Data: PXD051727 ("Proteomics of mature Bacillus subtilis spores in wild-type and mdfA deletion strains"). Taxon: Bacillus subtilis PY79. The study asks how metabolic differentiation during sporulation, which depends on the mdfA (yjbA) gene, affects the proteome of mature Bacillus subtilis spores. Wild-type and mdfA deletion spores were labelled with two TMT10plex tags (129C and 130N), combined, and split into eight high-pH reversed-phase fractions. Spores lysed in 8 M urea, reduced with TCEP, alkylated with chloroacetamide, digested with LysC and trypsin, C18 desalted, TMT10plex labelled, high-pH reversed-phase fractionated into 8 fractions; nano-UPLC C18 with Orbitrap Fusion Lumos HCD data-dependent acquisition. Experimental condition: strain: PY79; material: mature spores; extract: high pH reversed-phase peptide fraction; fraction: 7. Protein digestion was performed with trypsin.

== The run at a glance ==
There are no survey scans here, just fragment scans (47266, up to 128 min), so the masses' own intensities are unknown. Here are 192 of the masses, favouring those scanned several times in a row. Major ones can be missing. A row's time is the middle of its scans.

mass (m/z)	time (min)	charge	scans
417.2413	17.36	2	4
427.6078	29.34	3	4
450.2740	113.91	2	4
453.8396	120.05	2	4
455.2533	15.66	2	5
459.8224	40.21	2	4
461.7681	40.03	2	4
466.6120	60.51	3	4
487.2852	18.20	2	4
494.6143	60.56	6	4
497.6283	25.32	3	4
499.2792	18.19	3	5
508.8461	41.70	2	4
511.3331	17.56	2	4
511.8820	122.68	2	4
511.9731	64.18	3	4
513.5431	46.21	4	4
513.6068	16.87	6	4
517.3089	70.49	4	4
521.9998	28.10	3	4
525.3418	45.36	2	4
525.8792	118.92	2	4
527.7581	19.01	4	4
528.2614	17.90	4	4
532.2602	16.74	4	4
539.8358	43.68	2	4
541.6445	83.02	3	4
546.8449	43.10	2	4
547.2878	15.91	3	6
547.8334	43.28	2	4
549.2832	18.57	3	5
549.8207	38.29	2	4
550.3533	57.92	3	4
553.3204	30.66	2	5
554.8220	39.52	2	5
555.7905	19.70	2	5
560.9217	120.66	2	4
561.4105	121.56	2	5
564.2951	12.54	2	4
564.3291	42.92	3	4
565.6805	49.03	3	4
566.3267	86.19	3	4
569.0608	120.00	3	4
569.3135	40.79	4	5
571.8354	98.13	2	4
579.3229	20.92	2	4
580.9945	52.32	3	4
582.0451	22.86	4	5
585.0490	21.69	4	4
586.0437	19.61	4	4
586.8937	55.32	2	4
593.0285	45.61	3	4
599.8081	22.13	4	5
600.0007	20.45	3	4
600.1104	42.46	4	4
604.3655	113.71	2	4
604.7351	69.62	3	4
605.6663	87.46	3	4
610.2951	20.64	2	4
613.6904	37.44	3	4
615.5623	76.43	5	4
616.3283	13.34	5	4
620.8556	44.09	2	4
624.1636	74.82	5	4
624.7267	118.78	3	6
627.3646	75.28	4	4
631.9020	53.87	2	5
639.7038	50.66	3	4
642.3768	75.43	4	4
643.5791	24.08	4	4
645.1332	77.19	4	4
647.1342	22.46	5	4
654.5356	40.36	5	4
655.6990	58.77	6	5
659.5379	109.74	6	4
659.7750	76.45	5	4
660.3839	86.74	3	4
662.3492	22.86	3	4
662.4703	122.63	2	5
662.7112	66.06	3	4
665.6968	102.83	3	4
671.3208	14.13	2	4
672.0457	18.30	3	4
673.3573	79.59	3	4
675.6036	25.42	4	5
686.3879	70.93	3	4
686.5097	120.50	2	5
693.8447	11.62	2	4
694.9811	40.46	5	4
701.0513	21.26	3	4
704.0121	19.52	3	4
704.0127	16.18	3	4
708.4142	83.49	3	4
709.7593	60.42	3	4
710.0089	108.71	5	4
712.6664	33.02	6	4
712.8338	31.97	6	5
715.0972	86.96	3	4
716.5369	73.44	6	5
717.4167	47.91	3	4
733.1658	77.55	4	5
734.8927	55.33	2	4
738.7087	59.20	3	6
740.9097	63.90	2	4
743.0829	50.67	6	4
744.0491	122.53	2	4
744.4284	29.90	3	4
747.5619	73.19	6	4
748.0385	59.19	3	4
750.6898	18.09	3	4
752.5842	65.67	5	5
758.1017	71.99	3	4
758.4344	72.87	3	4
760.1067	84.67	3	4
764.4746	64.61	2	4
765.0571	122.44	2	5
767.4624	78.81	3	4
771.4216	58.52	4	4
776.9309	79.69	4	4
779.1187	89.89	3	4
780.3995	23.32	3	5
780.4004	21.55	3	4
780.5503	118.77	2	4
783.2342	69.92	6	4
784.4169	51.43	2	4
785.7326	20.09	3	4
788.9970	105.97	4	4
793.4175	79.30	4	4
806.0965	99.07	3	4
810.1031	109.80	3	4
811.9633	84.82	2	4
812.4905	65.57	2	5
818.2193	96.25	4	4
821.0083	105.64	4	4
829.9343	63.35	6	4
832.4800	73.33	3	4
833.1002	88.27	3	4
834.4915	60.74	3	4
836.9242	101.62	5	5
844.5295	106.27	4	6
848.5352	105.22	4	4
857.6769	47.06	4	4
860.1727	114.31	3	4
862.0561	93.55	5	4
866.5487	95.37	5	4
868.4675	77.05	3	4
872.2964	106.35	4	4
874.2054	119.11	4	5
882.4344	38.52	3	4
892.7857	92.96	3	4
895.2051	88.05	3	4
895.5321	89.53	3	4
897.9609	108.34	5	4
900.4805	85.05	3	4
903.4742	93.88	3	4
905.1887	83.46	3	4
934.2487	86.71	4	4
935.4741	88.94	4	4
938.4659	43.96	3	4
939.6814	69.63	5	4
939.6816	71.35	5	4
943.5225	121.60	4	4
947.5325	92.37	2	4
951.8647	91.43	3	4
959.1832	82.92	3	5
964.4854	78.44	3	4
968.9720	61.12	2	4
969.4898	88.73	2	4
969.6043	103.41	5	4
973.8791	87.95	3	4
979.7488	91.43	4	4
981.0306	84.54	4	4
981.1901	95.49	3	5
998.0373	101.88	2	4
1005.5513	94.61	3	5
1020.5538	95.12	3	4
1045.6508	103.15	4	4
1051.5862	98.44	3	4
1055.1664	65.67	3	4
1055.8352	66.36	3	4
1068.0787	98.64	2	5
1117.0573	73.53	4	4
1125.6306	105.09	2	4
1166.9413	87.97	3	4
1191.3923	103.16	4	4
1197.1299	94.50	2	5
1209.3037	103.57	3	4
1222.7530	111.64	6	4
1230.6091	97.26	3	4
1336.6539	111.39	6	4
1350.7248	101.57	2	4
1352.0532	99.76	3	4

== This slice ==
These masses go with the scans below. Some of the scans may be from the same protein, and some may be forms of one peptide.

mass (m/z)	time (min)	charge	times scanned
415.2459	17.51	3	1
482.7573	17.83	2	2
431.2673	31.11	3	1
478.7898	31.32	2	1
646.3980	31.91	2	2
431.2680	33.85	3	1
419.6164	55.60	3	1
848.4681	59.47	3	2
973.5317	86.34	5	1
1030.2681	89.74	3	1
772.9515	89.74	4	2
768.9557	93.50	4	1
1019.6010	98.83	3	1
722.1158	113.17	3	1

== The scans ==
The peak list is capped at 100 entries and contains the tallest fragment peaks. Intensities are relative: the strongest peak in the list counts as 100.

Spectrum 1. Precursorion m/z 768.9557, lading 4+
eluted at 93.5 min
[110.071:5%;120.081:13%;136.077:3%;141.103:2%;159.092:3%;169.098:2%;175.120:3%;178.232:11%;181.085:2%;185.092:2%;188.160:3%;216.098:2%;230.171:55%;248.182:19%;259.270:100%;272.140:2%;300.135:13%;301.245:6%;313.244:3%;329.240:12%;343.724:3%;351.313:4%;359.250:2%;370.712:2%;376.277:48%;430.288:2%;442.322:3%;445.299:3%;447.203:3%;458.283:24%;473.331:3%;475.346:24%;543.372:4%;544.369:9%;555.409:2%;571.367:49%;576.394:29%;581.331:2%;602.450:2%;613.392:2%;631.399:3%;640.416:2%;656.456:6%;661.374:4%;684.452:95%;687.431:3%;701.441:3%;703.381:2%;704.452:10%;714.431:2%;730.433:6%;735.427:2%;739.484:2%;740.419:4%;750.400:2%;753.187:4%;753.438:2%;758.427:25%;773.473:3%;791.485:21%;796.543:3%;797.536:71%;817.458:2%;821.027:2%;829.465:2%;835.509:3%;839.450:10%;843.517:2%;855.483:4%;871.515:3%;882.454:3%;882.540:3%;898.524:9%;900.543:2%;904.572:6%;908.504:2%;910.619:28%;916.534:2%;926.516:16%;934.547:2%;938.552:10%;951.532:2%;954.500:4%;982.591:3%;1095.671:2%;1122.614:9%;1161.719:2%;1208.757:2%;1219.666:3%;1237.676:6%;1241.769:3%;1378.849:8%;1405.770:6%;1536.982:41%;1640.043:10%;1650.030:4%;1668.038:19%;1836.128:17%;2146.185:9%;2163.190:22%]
Best match: [+229.1629]-VEIIILPSESK[+229.1629]PAPW[+15.9949]FSQTVK[+229.1629]
Posterior probability: 0.70
Other possibilities: [+229.1629]-VEIIILPSESK[+229.1629]PAP[+15.9949]WFSQTVK[+229.1629] [0.05]
Source protein: Uncharacterized protein YtxO (ytxO, P46916), if the peptide is right
Labelled peaks (first sequence): 120.081 -> immonium F | 141.103 -> internal PA-CO | 159.092 -> immonium W | 169.098 -> internal PA | 185.092 -> internal PS | 216.098 -> internal SQ | 230.171 -> intact tag | 272.140 -> internal PW[+15.9949]-CO | 300.135 -> internal PW[+15.9949] | 301.245 -> a1 | 329.240 -> b1 | 343.724 -> y4-H2O++ | 359.250 -> y1-NH3 | 376.277 -> y1 | 430.288 -> a2 | 445.299 -> internal SK[+229.1629] | 447.203 -> internal PW[+15.9949]F | 458.283 -> b2 | 475.346 -> y2 | 543.372 -> a3 | 571.367 -> b3 | 576.394 -> y3 | 613.392 -> internal SK[+229.1629]PA | 656.456 -> a4 | 661.374 -> internal SESK[+229.1629] | 684.452 -> b4 | 687.431 -> y4-NH3 | 704.452 -> y4 | 758.427 -> internal PSESK[+229.1629] | 773.473 -> y5-H2O | 791.485 -> y5 | 797.536 -> b5 | 855.483 -> internal PSESK[+229.1629]P | 910.619 -> b6 | 916.534 -> y12-H2O++ | 938.552 -> y6 | 1122.614 -> y7-H2O | 1219.666 -> y8-H2O | 1237.676 -> y8 | 1405.770 -> y10 | 1640.043 -> a11 | 1650.030 -> b11-H2O | 1668.038 -> b11 | 1836.128 -> b13 | 2163.190 -> y15

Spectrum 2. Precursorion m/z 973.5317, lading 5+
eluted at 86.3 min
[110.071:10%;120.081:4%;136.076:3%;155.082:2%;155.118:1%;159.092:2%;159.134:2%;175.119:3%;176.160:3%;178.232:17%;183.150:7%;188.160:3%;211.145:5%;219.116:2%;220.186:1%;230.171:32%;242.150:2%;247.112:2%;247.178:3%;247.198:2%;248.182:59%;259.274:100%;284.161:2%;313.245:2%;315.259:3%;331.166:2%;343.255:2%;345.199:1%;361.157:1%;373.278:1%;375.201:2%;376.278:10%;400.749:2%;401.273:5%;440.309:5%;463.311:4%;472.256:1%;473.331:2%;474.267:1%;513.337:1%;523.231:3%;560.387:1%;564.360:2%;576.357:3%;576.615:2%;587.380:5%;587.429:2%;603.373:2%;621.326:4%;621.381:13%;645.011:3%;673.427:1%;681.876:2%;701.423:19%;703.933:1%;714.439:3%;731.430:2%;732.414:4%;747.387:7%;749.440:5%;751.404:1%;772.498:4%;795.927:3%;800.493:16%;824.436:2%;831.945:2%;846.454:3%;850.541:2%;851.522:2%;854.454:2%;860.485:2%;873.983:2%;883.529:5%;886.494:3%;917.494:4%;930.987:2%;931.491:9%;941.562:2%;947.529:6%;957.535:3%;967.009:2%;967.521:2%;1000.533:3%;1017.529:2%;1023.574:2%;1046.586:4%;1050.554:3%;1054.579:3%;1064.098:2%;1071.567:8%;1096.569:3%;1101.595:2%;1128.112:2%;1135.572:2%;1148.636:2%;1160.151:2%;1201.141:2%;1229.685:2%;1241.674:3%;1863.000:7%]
Best match: no reliable match

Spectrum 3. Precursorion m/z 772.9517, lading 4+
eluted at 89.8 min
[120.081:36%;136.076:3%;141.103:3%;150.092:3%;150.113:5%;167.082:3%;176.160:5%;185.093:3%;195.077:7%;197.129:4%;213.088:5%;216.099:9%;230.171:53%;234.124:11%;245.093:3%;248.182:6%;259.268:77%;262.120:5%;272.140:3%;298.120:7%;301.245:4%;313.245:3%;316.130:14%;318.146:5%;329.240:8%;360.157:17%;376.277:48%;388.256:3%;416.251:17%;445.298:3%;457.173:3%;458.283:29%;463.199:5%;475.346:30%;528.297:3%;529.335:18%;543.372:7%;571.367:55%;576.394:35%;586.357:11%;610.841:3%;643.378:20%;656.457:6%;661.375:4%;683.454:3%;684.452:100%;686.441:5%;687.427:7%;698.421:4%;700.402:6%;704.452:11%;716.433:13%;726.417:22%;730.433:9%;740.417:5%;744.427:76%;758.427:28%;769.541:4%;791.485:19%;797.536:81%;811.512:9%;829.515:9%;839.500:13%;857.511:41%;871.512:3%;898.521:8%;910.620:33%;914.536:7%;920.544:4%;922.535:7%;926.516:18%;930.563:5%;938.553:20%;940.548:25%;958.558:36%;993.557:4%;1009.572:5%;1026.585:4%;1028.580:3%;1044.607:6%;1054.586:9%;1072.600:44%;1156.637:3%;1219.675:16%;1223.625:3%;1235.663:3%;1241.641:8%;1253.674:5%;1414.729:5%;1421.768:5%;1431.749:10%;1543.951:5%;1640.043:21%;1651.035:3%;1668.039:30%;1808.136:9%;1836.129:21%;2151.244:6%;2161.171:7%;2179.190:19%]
Best match: [+229.1629]-VEIIILPSESK[+229.1629]PAPW[+31.9898]FSQTVK[+229.1629]
Posterior probability: 0.90
Source protein: Uncharacterized protein YtxO (ytxO, P46916)
Labelled peaks: 120.081 -> immonium F | 167.082 -> internal PS-H2O | 185.093 -> internal PS | 216.099 -> internal SQ | 230.171 -> intact tag | 301.245 -> a1 | 316.130 -> internal PW[+31.9898] | 329.240 -> b1 | 376.277 -> y1 | 445.298 -> internal SK[+229.1629] | 458.283 -> b2 | 463.199 -> internal PW[+31.9898]F | 475.346 -> y2 | 543.372 -> a3 | 571.367 -> b3 | 576.394 -> y3 | 656.457 -> a4 | 661.375 -> internal SESK[+229.1629] | 684.452 -> b4 | 686.441 -> y4-H2O | 687.427 -> y4-NH3 | 704.452 -> y4 | 758.427 -> internal PSESK[+229.1629] | 769.541 -> a5 | 791.485 -> y5 | 797.536 -> b5 | 910.620 -> b6 | 920.544 -> y6-H2O | 938.553 -> y6 | 1235.663 -> y8-H2O | 1253.674 -> y8 | 1421.768 -> y10 | 1640.043 -> a11 | 1668.039 -> b11 | 1808.136 -> a13 | 1836.129 -> b13 | 2151.244 -> b15 | 2161.171 -> y15-H2O | 2179.190 -> y15

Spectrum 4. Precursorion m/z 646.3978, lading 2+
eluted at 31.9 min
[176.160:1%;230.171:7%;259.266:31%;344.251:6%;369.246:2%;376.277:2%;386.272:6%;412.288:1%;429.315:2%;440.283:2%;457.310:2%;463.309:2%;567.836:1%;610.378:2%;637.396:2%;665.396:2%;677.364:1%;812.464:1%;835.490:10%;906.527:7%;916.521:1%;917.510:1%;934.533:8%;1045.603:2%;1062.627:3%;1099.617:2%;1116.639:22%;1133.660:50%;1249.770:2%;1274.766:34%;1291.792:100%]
Best match: [+229.1629]-RAPQFSK[+229.1629]
Posterior probability: 0.90
Source protein: Small ribosomal subunit protein uS9 (rpsI, P21470)
Labelled peaks: 230.171 -> intact tag | 376.277 -> y1 | 386.272 -> b1 | 429.315 -> a2 | 440.283 -> b2-NH3 | 457.310 -> b2 | 463.309 -> y2 | 610.378 -> y3 | 637.396 -> p-H2O++ | 665.396 -> b4-NH3 | 812.464 -> b5-NH3 | 835.490 -> y5 | 906.527 -> y6 | 916.521 -> b6 | 1291.792 -> p

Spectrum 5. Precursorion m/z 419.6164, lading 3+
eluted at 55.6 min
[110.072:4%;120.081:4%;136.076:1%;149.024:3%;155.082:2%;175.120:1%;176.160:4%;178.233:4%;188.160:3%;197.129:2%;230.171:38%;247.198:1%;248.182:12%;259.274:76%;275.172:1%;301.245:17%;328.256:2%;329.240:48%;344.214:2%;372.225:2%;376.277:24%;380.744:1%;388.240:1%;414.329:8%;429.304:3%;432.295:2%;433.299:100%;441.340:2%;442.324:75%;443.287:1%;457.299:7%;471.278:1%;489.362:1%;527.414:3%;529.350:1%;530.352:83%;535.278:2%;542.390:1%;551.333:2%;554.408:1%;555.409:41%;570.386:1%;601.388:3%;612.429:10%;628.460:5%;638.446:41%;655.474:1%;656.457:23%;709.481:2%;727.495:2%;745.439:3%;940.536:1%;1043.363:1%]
Best match: [+229.1629]-VILTAPGK[+229.1629]
Posterior probability: 0.99
Source protein: Glyceraldehyde-3-phosphate dehydrogenase 2 (gapB, O34425)
Labelled peaks: 155.082 -> internal PG | 230.171 -> intact tag | 301.245 -> a1 | 329.240 -> b1 | 376.277 -> y1 | 414.329 -> a2 | 433.299 -> y2 | 442.324 -> b2 | 527.414 -> a3 | 530.352 -> y3 | 555.409 -> b3 | 601.388 -> y4 | 628.460 -> a4 | 638.446 -> b4-H2O | 656.457 -> b4 | 709.481 -> b5-H2O | 727.495 -> b5

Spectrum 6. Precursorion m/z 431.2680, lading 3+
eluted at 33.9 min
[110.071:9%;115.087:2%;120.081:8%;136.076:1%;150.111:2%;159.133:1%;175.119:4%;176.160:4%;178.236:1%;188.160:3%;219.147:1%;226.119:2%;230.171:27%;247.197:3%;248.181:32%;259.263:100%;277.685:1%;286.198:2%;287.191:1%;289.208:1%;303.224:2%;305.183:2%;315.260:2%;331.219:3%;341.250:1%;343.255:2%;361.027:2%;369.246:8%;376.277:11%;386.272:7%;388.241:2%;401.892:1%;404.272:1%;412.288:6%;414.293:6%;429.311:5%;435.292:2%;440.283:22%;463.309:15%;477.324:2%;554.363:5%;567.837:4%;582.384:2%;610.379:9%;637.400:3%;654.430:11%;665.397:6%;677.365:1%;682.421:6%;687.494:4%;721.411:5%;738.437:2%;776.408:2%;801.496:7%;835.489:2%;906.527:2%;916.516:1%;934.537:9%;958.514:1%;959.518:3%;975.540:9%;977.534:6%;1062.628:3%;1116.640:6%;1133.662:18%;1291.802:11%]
Same neutral mass as scan 4, at another charge, but 2 min later. Recurring here: that scan's b1, b6, y1, y2, y3, y5 and y6.
Best match: [+229.1629]-RAPQFSK[+229.1629]
Posterior probability: 0.99
Source protein: Small ribosomal subunit protein uS9 (rpsI, P21470)
Labelled peaks: 120.081 -> immonium F | 230.171 -> intact tag | 277.685 -> b3++ | 376.277 -> y1 | 386.272 -> b1 | 429.311 -> a2 | 440.283 -> b2-NH3 | 463.309 -> y2 | 554.363 -> b3 | 610.379 -> y3 | 654.430 -> a4 | 665.397 -> b4-NH3 | 682.421 -> b4 | 721.411 -> y4-NH3 | 738.437 -> y4 | 835.489 -> y5 | 906.527 -> y6 | 916.516 -> b6

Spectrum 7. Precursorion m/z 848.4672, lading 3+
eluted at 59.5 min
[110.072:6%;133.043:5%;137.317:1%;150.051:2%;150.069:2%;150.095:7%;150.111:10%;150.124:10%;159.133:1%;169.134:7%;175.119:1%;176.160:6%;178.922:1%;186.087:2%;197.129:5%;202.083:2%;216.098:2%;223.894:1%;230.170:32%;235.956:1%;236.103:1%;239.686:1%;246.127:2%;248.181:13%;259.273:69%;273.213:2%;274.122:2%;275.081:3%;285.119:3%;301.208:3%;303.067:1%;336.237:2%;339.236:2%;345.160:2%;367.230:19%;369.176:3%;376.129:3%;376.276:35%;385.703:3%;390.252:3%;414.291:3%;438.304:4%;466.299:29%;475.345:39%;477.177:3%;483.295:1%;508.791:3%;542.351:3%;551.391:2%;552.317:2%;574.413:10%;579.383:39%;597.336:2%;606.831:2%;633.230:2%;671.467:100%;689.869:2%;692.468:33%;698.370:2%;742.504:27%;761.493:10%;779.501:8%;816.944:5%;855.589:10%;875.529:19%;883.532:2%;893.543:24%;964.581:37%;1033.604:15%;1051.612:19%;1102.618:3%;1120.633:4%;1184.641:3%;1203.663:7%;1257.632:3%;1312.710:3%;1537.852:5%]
Best match: [+229.1629]-HVIISNASC[+57.0215]TTNC[+57.0215]LAPVVK[+229.1629] picked at isotope +1
Posterior probability: 0.95
Source protein: Glyceraldehyde-3-phosphate dehydrogenase 2 (gapB, O34425)
Labelled peaks: 110.072 -> immonium H | 133.043 -> immonium C(cam) | 169.134 -> internal PV-CO | 186.087 -> internal NA | 197.129 -> internal PV | 202.083 -> internal SN | 216.098 -> internal TN | 230.170 -> intact tag | 246.127 -> internal C[+57.0215]L-CO | 274.122 -> internal C[+57.0215]L | 275.081 -> internal NC[+57.0215] | 336.237 -> y4++ | 339.236 -> a1 | 345.160 -> internal C[+57.0215]LA | 367.230 -> b1 | 376.129 -> internal TNC[+57.0215] | 376.276 -> y1 | 390.252 -> b5++ | 438.304 -> a2 | 466.299 -> b2 | 475.345 -> y2 | 477.177 -> internal C[+57.0215]TTN | 551.391 -> a3 | 574.413 -> y3 | 579.383 -> b3 | 671.467 -> y4 | 692.468 -> b4 | 698.370 -> b11-H2O++ | 742.504 -> y5 | 761.493 -> b5-H2O | 779.501 -> b5 | 855.589 -> y6 | 875.529 -> b6-H2O | 893.543 -> b6 | 964.581 -> b7 | 1033.604 -> b8-H2O | 1051.612 -> b8

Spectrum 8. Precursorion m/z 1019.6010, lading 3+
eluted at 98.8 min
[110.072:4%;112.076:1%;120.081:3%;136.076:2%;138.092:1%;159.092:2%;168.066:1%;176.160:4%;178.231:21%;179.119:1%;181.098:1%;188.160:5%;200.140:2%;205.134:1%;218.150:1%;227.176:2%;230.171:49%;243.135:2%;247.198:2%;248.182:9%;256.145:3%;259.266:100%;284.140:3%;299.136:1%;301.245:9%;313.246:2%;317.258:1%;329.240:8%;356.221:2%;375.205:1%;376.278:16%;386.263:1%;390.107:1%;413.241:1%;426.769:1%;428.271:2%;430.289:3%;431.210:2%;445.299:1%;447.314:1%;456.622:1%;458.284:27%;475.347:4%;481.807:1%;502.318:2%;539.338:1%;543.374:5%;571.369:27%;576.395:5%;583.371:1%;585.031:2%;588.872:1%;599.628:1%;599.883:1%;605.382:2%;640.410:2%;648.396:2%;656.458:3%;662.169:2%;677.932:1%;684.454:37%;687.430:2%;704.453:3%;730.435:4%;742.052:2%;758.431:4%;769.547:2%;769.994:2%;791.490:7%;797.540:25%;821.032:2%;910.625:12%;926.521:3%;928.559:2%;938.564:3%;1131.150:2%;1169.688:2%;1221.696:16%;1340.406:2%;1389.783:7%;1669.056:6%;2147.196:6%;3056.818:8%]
Relative to scan 3, the neutral mass is about 32.00 Da lighter. The peaks in common include scan 3's b5, b6, y1, y2, y3, y4, y5 and y6. Moved by the same mass: scan 3's y8 to 1221.696, y10 to 1389.783, y15 to 2147.196.
Best match: [+229.1629]-VEIIILPSESK[+229.1629]PAPWFSQTVK[+229.1629]
Posterior probability: 0.99
Source protein: Uncharacterized protein YtxO (ytxO, P46916)
Labelled peaks: 120.081 -> immonium F | 159.092 -> immonium W | 227.176 -> internal II | 230.171 -> intact tag | 243.135 -> internal EI | 256.145 -> internal PW-CO | 284.140 -> internal PW | 301.245 -> a1 | 329.240 -> b1 | 356.221 -> internal EII | 376.278 -> y1 | 430.289 -> a2 | 431.210 -> internal PWF | 445.299 -> internal SK[+229.1629] | 458.284 -> b2 | 475.347 -> y2 | 543.374 -> a3 | 571.369 -> b3 | 576.395 -> y3 | 656.458 -> a4 | 684.454 -> b4 | 687.430 -> y4-NH3 | 704.453 -> y4 | 758.431 -> internal PSESK[+229.1629] | 769.547 -> a5 | 791.490 -> y5 | 797.540 -> b5 | 910.625 -> b6 | 938.564 -> y6 | 1221.696 -> y8 | 1389.783 -> y10 | 2147.196 -> y15 | 3056.818 -> p

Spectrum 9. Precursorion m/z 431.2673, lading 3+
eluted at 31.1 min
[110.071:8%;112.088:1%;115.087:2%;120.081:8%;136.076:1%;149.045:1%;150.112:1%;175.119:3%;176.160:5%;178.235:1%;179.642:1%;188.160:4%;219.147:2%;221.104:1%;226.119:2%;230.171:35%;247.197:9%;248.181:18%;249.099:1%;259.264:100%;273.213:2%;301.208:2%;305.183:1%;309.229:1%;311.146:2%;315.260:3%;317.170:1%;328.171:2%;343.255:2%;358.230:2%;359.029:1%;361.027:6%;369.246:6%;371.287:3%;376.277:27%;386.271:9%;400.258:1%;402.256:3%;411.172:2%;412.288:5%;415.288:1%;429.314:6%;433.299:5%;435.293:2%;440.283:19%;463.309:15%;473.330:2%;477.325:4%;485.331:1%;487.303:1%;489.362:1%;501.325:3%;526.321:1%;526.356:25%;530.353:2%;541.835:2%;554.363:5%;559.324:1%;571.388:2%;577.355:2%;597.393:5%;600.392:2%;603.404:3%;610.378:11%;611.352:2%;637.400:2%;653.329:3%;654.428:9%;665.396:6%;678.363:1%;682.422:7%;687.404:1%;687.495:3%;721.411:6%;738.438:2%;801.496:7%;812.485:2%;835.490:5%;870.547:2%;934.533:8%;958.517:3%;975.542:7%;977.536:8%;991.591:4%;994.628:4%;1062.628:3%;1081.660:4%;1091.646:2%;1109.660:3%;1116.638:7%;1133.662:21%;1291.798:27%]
The same neutral mass as scan 4, at another charge. The peaks in common include scan 4's b1, y1, y2, y3 and y5.
Best match: [+229.1629]-RAPQFSK[+229.1629]
Posterior probability: 0.99
Source protein: Small ribosomal subunit protein uS9 (rpsI, P21470)
Labelled peaks: 112.088 -> immonium R-NH3 | 120.081 -> immonium F | 230.171 -> intact tag | 376.277 -> y1 | 386.271 -> b1 | 429.314 -> a2 | 440.283 -> b2-NH3 | 463.309 -> y2 | 554.363 -> b3 | 610.378 -> y3 | 654.428 -> a4 | 665.396 -> b4-NH3 | 682.422 -> b4 | 721.411 -> y4-NH3 | 738.438 -> y4 | 835.490 -> y5 | 1291.798 -> p

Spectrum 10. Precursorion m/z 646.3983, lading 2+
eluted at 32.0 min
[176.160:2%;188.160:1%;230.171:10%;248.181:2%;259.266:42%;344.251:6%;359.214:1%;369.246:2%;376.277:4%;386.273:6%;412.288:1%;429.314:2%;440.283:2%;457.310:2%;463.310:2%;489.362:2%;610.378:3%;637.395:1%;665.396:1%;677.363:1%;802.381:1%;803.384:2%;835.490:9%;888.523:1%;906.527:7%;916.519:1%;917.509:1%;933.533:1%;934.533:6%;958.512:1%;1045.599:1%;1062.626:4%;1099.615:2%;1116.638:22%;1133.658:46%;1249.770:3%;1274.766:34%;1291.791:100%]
Same neutral mass as scan 6, at another charge, but 2 min earlier. Shared peaks include scan 6's b1, b6, y1, y2, y3, y5 and y6.
Best match: [+229.1629]-RAPQFSK[+229.1629]
Posterior probability: 0.90
Source protein: Small ribosomal subunit protein uS9 (rpsI, P21470)
Labelled peaks: 230.171 -> intact tag | 376.277 -> y1 | 386.273 -> b1 | 429.314 -> a2 | 440.283 -> b2-NH3 | 457.310 -> b2 | 463.310 -> y2 | 610.378 -> y3 | 637.395 -> p-H2O++ | 665.396 -> b4-NH3 | 835.490 -> y5 | 888.523 -> y6-H2O | 906.527 -> y6 | 916.519 -> b6 | 1291.791 -> p

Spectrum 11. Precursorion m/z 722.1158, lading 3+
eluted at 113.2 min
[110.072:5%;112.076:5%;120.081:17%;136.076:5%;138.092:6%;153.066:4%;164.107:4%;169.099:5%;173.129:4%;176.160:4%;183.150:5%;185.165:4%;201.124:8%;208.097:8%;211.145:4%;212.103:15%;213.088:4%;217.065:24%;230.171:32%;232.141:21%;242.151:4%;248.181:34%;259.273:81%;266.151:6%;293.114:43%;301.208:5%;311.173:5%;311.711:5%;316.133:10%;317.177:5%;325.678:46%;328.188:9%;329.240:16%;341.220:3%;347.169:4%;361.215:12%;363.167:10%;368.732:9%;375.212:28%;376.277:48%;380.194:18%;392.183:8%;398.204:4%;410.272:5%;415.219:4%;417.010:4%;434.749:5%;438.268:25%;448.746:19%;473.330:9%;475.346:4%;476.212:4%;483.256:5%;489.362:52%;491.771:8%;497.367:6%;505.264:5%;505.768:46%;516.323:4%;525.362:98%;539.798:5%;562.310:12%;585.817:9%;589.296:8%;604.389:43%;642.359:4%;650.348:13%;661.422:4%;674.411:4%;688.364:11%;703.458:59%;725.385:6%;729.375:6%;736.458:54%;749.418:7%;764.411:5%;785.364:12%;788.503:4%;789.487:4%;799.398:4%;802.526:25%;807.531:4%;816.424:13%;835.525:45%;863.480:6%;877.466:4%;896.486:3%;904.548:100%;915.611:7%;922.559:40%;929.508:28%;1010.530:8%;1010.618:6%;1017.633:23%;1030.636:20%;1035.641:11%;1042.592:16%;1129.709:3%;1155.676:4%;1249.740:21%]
Best match: [+229.1629]-VPVPNVSLVDLVVDLK[+229.1629]
Posterior probability: 0.99
Source protein: Glyceraldehyde-3-phosphate dehydrogenase 2 (gapB, O34425)
Labelled peaks: 173.129 -> internal SL-CO | 201.124 -> internal SL | 212.103 -> internal PN | 230.171 -> intact tag | 311.173 -> internal VPN | 328.188 -> internal LVD | 329.240 -> b1 | 376.277 -> y1 | 398.204 -> internal PNVS | 415.219 -> internal SLVD | 489.362 -> y2 | 497.367 -> a3 | 525.362 -> b3 | 604.389 -> y3 | 703.458 -> y4 | 736.458 -> b5 | 802.526 -> y5 | 807.531 -> a6 | 835.525 -> b6 | 904.548 -> b7-H2O | 915.611 -> y6 | 922.559 -> b7 | 1017.633 -> b8-H2O | 1030.636 -> y7 | 1035.641 -> b8 | 1129.709 -> y8 | 1249.740 -> b10

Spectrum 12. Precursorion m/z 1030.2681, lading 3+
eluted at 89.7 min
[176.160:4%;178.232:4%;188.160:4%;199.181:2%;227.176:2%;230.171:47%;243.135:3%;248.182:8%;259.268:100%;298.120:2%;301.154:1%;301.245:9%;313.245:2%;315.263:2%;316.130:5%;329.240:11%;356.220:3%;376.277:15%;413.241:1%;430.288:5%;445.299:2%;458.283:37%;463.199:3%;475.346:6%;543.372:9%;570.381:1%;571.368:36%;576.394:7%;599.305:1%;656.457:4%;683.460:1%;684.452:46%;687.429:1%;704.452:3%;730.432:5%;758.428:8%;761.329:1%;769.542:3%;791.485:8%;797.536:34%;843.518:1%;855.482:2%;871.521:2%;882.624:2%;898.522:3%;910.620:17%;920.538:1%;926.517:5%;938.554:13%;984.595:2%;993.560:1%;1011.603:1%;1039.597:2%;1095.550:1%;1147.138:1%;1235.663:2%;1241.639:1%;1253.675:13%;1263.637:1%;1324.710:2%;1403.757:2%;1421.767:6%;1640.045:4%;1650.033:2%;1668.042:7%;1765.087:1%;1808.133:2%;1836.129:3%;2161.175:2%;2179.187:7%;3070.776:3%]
Same neutral mass as scan 3, at another charge and at about the same time. Recurring here: scan 3's y2, y3, y4, y5, y6, y8, y10 and y15.
Best match: [+229.1629]-VEIIILPSESK[+229.1629]PAPW[+31.9898]FSQTVK[+229.1629]
Posterior probability: 0.90
Source protein: Uncharacterized protein YtxO (ytxO, P46916)
Labelled peaks: 199.181 -> internal II-CO | 227.176 -> internal II | 230.171 -> intact tag | 243.135 -> internal EI | 301.245 -> a1 | 316.130 -> internal PW[+31.9898] | 329.240 -> b1 | 356.220 -> internal EII | 376.277 -> y1 | 430.288 -> a2 | 445.299 -> internal SK[+229.1629] | 458.283 -> b2 | 463.199 -> internal PW[+31.9898]F | 475.346 -> y2 | 543.372 -> a3 | 571.368 -> b3 | 576.394 -> y3 | 656.457 -> a4 | 684.452 -> b4 | 687.429 -> y4-NH3 | 704.452 -> y4 | 758.428 -> internal PSESK[+229.1629] | 769.542 -> a5 | 791.485 -> y5 | 797.536 -> b5 | 855.482 -> internal PSESK[+229.1629]P | 882.624 -> a6 | 910.620 -> b6 | 920.538 -> y6-H2O | 938.554 -> y6 | 1235.663 -> y8-H2O | 1253.675 -> y8 | 1324.710 -> y9 | 1403.757 -> y10-H2O | 1421.767 -> y10 | 1640.045 -> a11 | 1650.033 -> b11-H2O | 1668.042 -> b11 | 1765.087 -> b12 | 1808.133 -> a13 | 1836.129 -> b13 | 2161.175 -> y15-H2O | 2179.187 -> y15

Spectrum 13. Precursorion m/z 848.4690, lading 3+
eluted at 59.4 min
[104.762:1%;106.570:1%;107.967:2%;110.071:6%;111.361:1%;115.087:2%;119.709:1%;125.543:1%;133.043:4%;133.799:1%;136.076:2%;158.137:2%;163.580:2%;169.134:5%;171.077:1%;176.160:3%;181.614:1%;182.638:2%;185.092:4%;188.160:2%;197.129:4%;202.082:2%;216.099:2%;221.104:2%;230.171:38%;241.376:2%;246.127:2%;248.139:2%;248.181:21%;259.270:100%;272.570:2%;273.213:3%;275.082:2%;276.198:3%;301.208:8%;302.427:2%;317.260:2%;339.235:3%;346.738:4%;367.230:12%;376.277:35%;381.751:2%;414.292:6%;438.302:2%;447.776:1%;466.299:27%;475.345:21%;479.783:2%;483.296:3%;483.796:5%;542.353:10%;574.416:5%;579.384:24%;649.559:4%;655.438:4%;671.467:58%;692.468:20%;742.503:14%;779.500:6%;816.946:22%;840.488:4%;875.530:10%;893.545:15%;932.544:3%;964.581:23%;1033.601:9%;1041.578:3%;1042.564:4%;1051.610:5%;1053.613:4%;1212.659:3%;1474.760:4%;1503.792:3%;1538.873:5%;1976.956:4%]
Best match: [+229.1629]-HVIISNASC[+57.0215]TTNC[+57.0215]LAPVVK[+229.1629] picked at isotope +1
Posterior probability: 0.98
Source protein: Glyceraldehyde-3-phosphate dehydrogenase 2 (gapB, O34425)
Labelled peaks: 110.071 -> immonium H | 133.043 -> immonium C(cam) | 169.134 -> internal PV-CO | 197.129 -> internal PV | 202.082 -> internal SN | 216.099 -> internal TN | 230.171 -> intact tag | 275.082 -> internal NC[+57.0215] | 339.235 -> a1 | 346.738 -> b4++ | 367.230 -> b1 | 376.277 -> y1 | 438.302 -> a2 | 466.299 -> b2 | 475.345 -> y2 | 574.416 -> y3 | 579.384 -> b3 | 671.467 -> y4 | 692.468 -> b4 | 742.503 -> y5 | 779.500 -> b5 | 875.530 -> b6-H2O | 893.545 -> b6 | 964.581 -> b7 | 1033.601 -> b8-H2O | 1051.610 -> b8 | 1474.760 -> y11-NH3

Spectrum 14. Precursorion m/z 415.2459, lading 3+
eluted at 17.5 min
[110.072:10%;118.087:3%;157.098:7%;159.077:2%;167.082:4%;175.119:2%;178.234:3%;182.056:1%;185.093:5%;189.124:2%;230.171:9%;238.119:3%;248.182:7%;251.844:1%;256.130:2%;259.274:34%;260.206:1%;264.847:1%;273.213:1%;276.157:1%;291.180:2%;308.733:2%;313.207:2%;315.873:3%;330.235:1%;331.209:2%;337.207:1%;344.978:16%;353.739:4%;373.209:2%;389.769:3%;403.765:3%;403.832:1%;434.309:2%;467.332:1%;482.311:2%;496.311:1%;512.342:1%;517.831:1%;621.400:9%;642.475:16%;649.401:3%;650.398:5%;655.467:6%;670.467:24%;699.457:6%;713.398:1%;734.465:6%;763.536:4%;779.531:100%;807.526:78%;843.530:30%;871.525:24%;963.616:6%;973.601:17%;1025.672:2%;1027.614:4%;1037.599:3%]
Best match: [+229.1629]-M[+15.9949]K[+229.1629]HPSAV
Posterior probability: 0.99
Source protein: Glyceraldehyde-3-phosphate dehydrogenase 2 (gapB, O34425)
Labelled peaks: 110.072 -> immonium H | 118.087 -> y1 | 189.124 -> y2 | 230.171 -> intact tag | 276.157 -> y3 | 373.209 -> y4 | 670.467 -> b2-CH4SO | 734.465 -> b2 | 807.526 -> b3-CH4SO | 843.530 -> a3 | 871.525 -> b3 | 1037.599 -> b5-H2O

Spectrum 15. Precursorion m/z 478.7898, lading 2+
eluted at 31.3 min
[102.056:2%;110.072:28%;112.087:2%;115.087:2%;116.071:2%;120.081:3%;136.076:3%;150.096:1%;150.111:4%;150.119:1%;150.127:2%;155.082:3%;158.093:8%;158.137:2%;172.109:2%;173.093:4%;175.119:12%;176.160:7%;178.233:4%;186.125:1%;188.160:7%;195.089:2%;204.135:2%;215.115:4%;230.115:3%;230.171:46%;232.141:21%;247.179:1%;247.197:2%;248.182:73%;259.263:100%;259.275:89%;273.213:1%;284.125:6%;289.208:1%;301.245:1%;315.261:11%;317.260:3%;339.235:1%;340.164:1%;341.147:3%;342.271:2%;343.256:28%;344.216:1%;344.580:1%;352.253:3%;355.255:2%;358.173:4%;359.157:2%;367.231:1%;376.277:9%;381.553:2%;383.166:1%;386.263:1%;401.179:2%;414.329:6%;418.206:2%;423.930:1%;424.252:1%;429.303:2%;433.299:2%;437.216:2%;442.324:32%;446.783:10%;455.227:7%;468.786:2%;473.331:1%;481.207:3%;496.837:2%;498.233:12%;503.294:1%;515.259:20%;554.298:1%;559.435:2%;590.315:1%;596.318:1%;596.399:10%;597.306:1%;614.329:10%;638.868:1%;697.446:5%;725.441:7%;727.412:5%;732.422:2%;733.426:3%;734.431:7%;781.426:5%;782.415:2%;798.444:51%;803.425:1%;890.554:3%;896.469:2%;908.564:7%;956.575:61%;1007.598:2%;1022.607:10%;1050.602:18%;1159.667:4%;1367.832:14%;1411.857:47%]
Best match: [+229.1629]-LVPGEGR
Posterior probability: 0.99
Source protein: Small ribosomal subunit protein uS9 (rpsI, P21470)
Labelled peaks: 102.056 -> immonium E | 112.087 -> immonium R-NH3 | 158.093 -> y1-NH3 | 175.119 -> y1 | 215.115 -> y2-NH3 | 230.171 -> intact tag | 232.141 -> y2 | 284.125 -> internal PGE | 315.261 -> a1 | 341.147 -> internal PGEG | 343.256 -> b1 | 401.179 -> y4-NH3 | 414.329 -> a2 | 418.206 -> y4 | 442.324 -> b2 | 498.233 -> y5-NH3 | 515.259 -> y5 | 596.318 -> y6-H2O | 596.399 -> b4 | 597.306 -> y6-NH3 | 614.329 -> y6 | 697.446 -> a5 | 725.441 -> b5 | 956.575 -> p

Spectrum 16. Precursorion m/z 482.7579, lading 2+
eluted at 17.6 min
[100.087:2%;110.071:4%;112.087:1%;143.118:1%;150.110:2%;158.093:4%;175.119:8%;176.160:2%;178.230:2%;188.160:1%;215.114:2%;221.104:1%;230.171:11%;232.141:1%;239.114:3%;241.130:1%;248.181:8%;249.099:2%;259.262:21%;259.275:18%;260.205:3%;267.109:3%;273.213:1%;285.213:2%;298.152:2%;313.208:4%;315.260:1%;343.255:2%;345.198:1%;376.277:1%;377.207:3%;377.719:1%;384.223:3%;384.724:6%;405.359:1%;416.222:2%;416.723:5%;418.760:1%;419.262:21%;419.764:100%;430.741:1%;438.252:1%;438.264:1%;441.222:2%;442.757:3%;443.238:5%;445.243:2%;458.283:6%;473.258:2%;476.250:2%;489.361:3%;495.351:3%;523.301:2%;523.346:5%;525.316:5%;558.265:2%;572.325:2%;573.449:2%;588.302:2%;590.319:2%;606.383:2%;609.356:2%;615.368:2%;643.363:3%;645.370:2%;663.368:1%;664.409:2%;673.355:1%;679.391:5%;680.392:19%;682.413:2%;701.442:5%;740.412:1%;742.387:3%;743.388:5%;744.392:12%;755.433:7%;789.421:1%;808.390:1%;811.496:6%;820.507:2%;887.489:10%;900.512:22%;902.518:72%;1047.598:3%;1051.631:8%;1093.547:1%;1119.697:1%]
Best match: unknown

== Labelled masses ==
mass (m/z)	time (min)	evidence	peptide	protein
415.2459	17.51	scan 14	[+229.1629]-M[+15.9949]K[+229.1629]HPSAV	gapB
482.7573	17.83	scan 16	unknown	-
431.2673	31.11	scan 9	[+229.1629]-RAPQFSK[+229.1629]	rpsI
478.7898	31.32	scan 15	[+229.1629]-LVPGEGR	rpsI
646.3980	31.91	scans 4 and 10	[+229.1629]-RAPQFSK[+229.1629]	rpsI
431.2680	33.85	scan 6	[+229.1629]-RAPQFSK[+229.1629]	rpsI
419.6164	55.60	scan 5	[+229.1629]-VILTAPGK[+229.1629]	gapB
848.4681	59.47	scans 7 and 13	[+229.1629]-HVIISNASC[+57.0215]TTNC[+57.0215]LAPVVK[+229.1629] picked at isotope +1	gapB
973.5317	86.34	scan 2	unknown	-
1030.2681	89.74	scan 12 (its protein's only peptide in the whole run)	[+229.1629]-VEIIILPSESK[+229.1629]PAPW[+31.9898]FSQTVK[+229.1629]	ytxO (rests on one peptide)
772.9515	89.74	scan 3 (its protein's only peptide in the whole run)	[+229.1629]-VEIIILPSESK[+229.1629]PAPW[+31.9898]FSQTVK[+229.1629]	ytxO (rests on one peptide)
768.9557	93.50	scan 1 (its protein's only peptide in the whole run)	[+229.1629]-VEIIILPSESK[+229.1629]PAPW[+15.9949]FSQTVK[+229.1629] (uncertain)	ytxO, if the peptide is right (rests on one peptide)
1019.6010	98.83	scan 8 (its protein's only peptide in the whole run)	[+229.1629]-VEIIILPSESK[+229.1629]PAPWFSQTVK[+229.1629]	ytxO (rests on one peptide)
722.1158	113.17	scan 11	[+229.1629]-VPVPNVSLVDLVVDLK[+229.1629]	gapB

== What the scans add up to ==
- Scans 4, 6, 9, 10 and 15: 2 peptides of Small ribosomal subunit protein uS9 (rpsI, P21470). These scans cover residues 21-27 and 123-129 of its 130 residues.
- Scans 5, 7, 11, 13 and 14: 4 peptides of Glyceraldehyde-3-phosphate dehydrogenase 2 (gapB, O34425). These scans cover residues 117-124, 144-162, 234-249 and 334-340 of its 340 residues.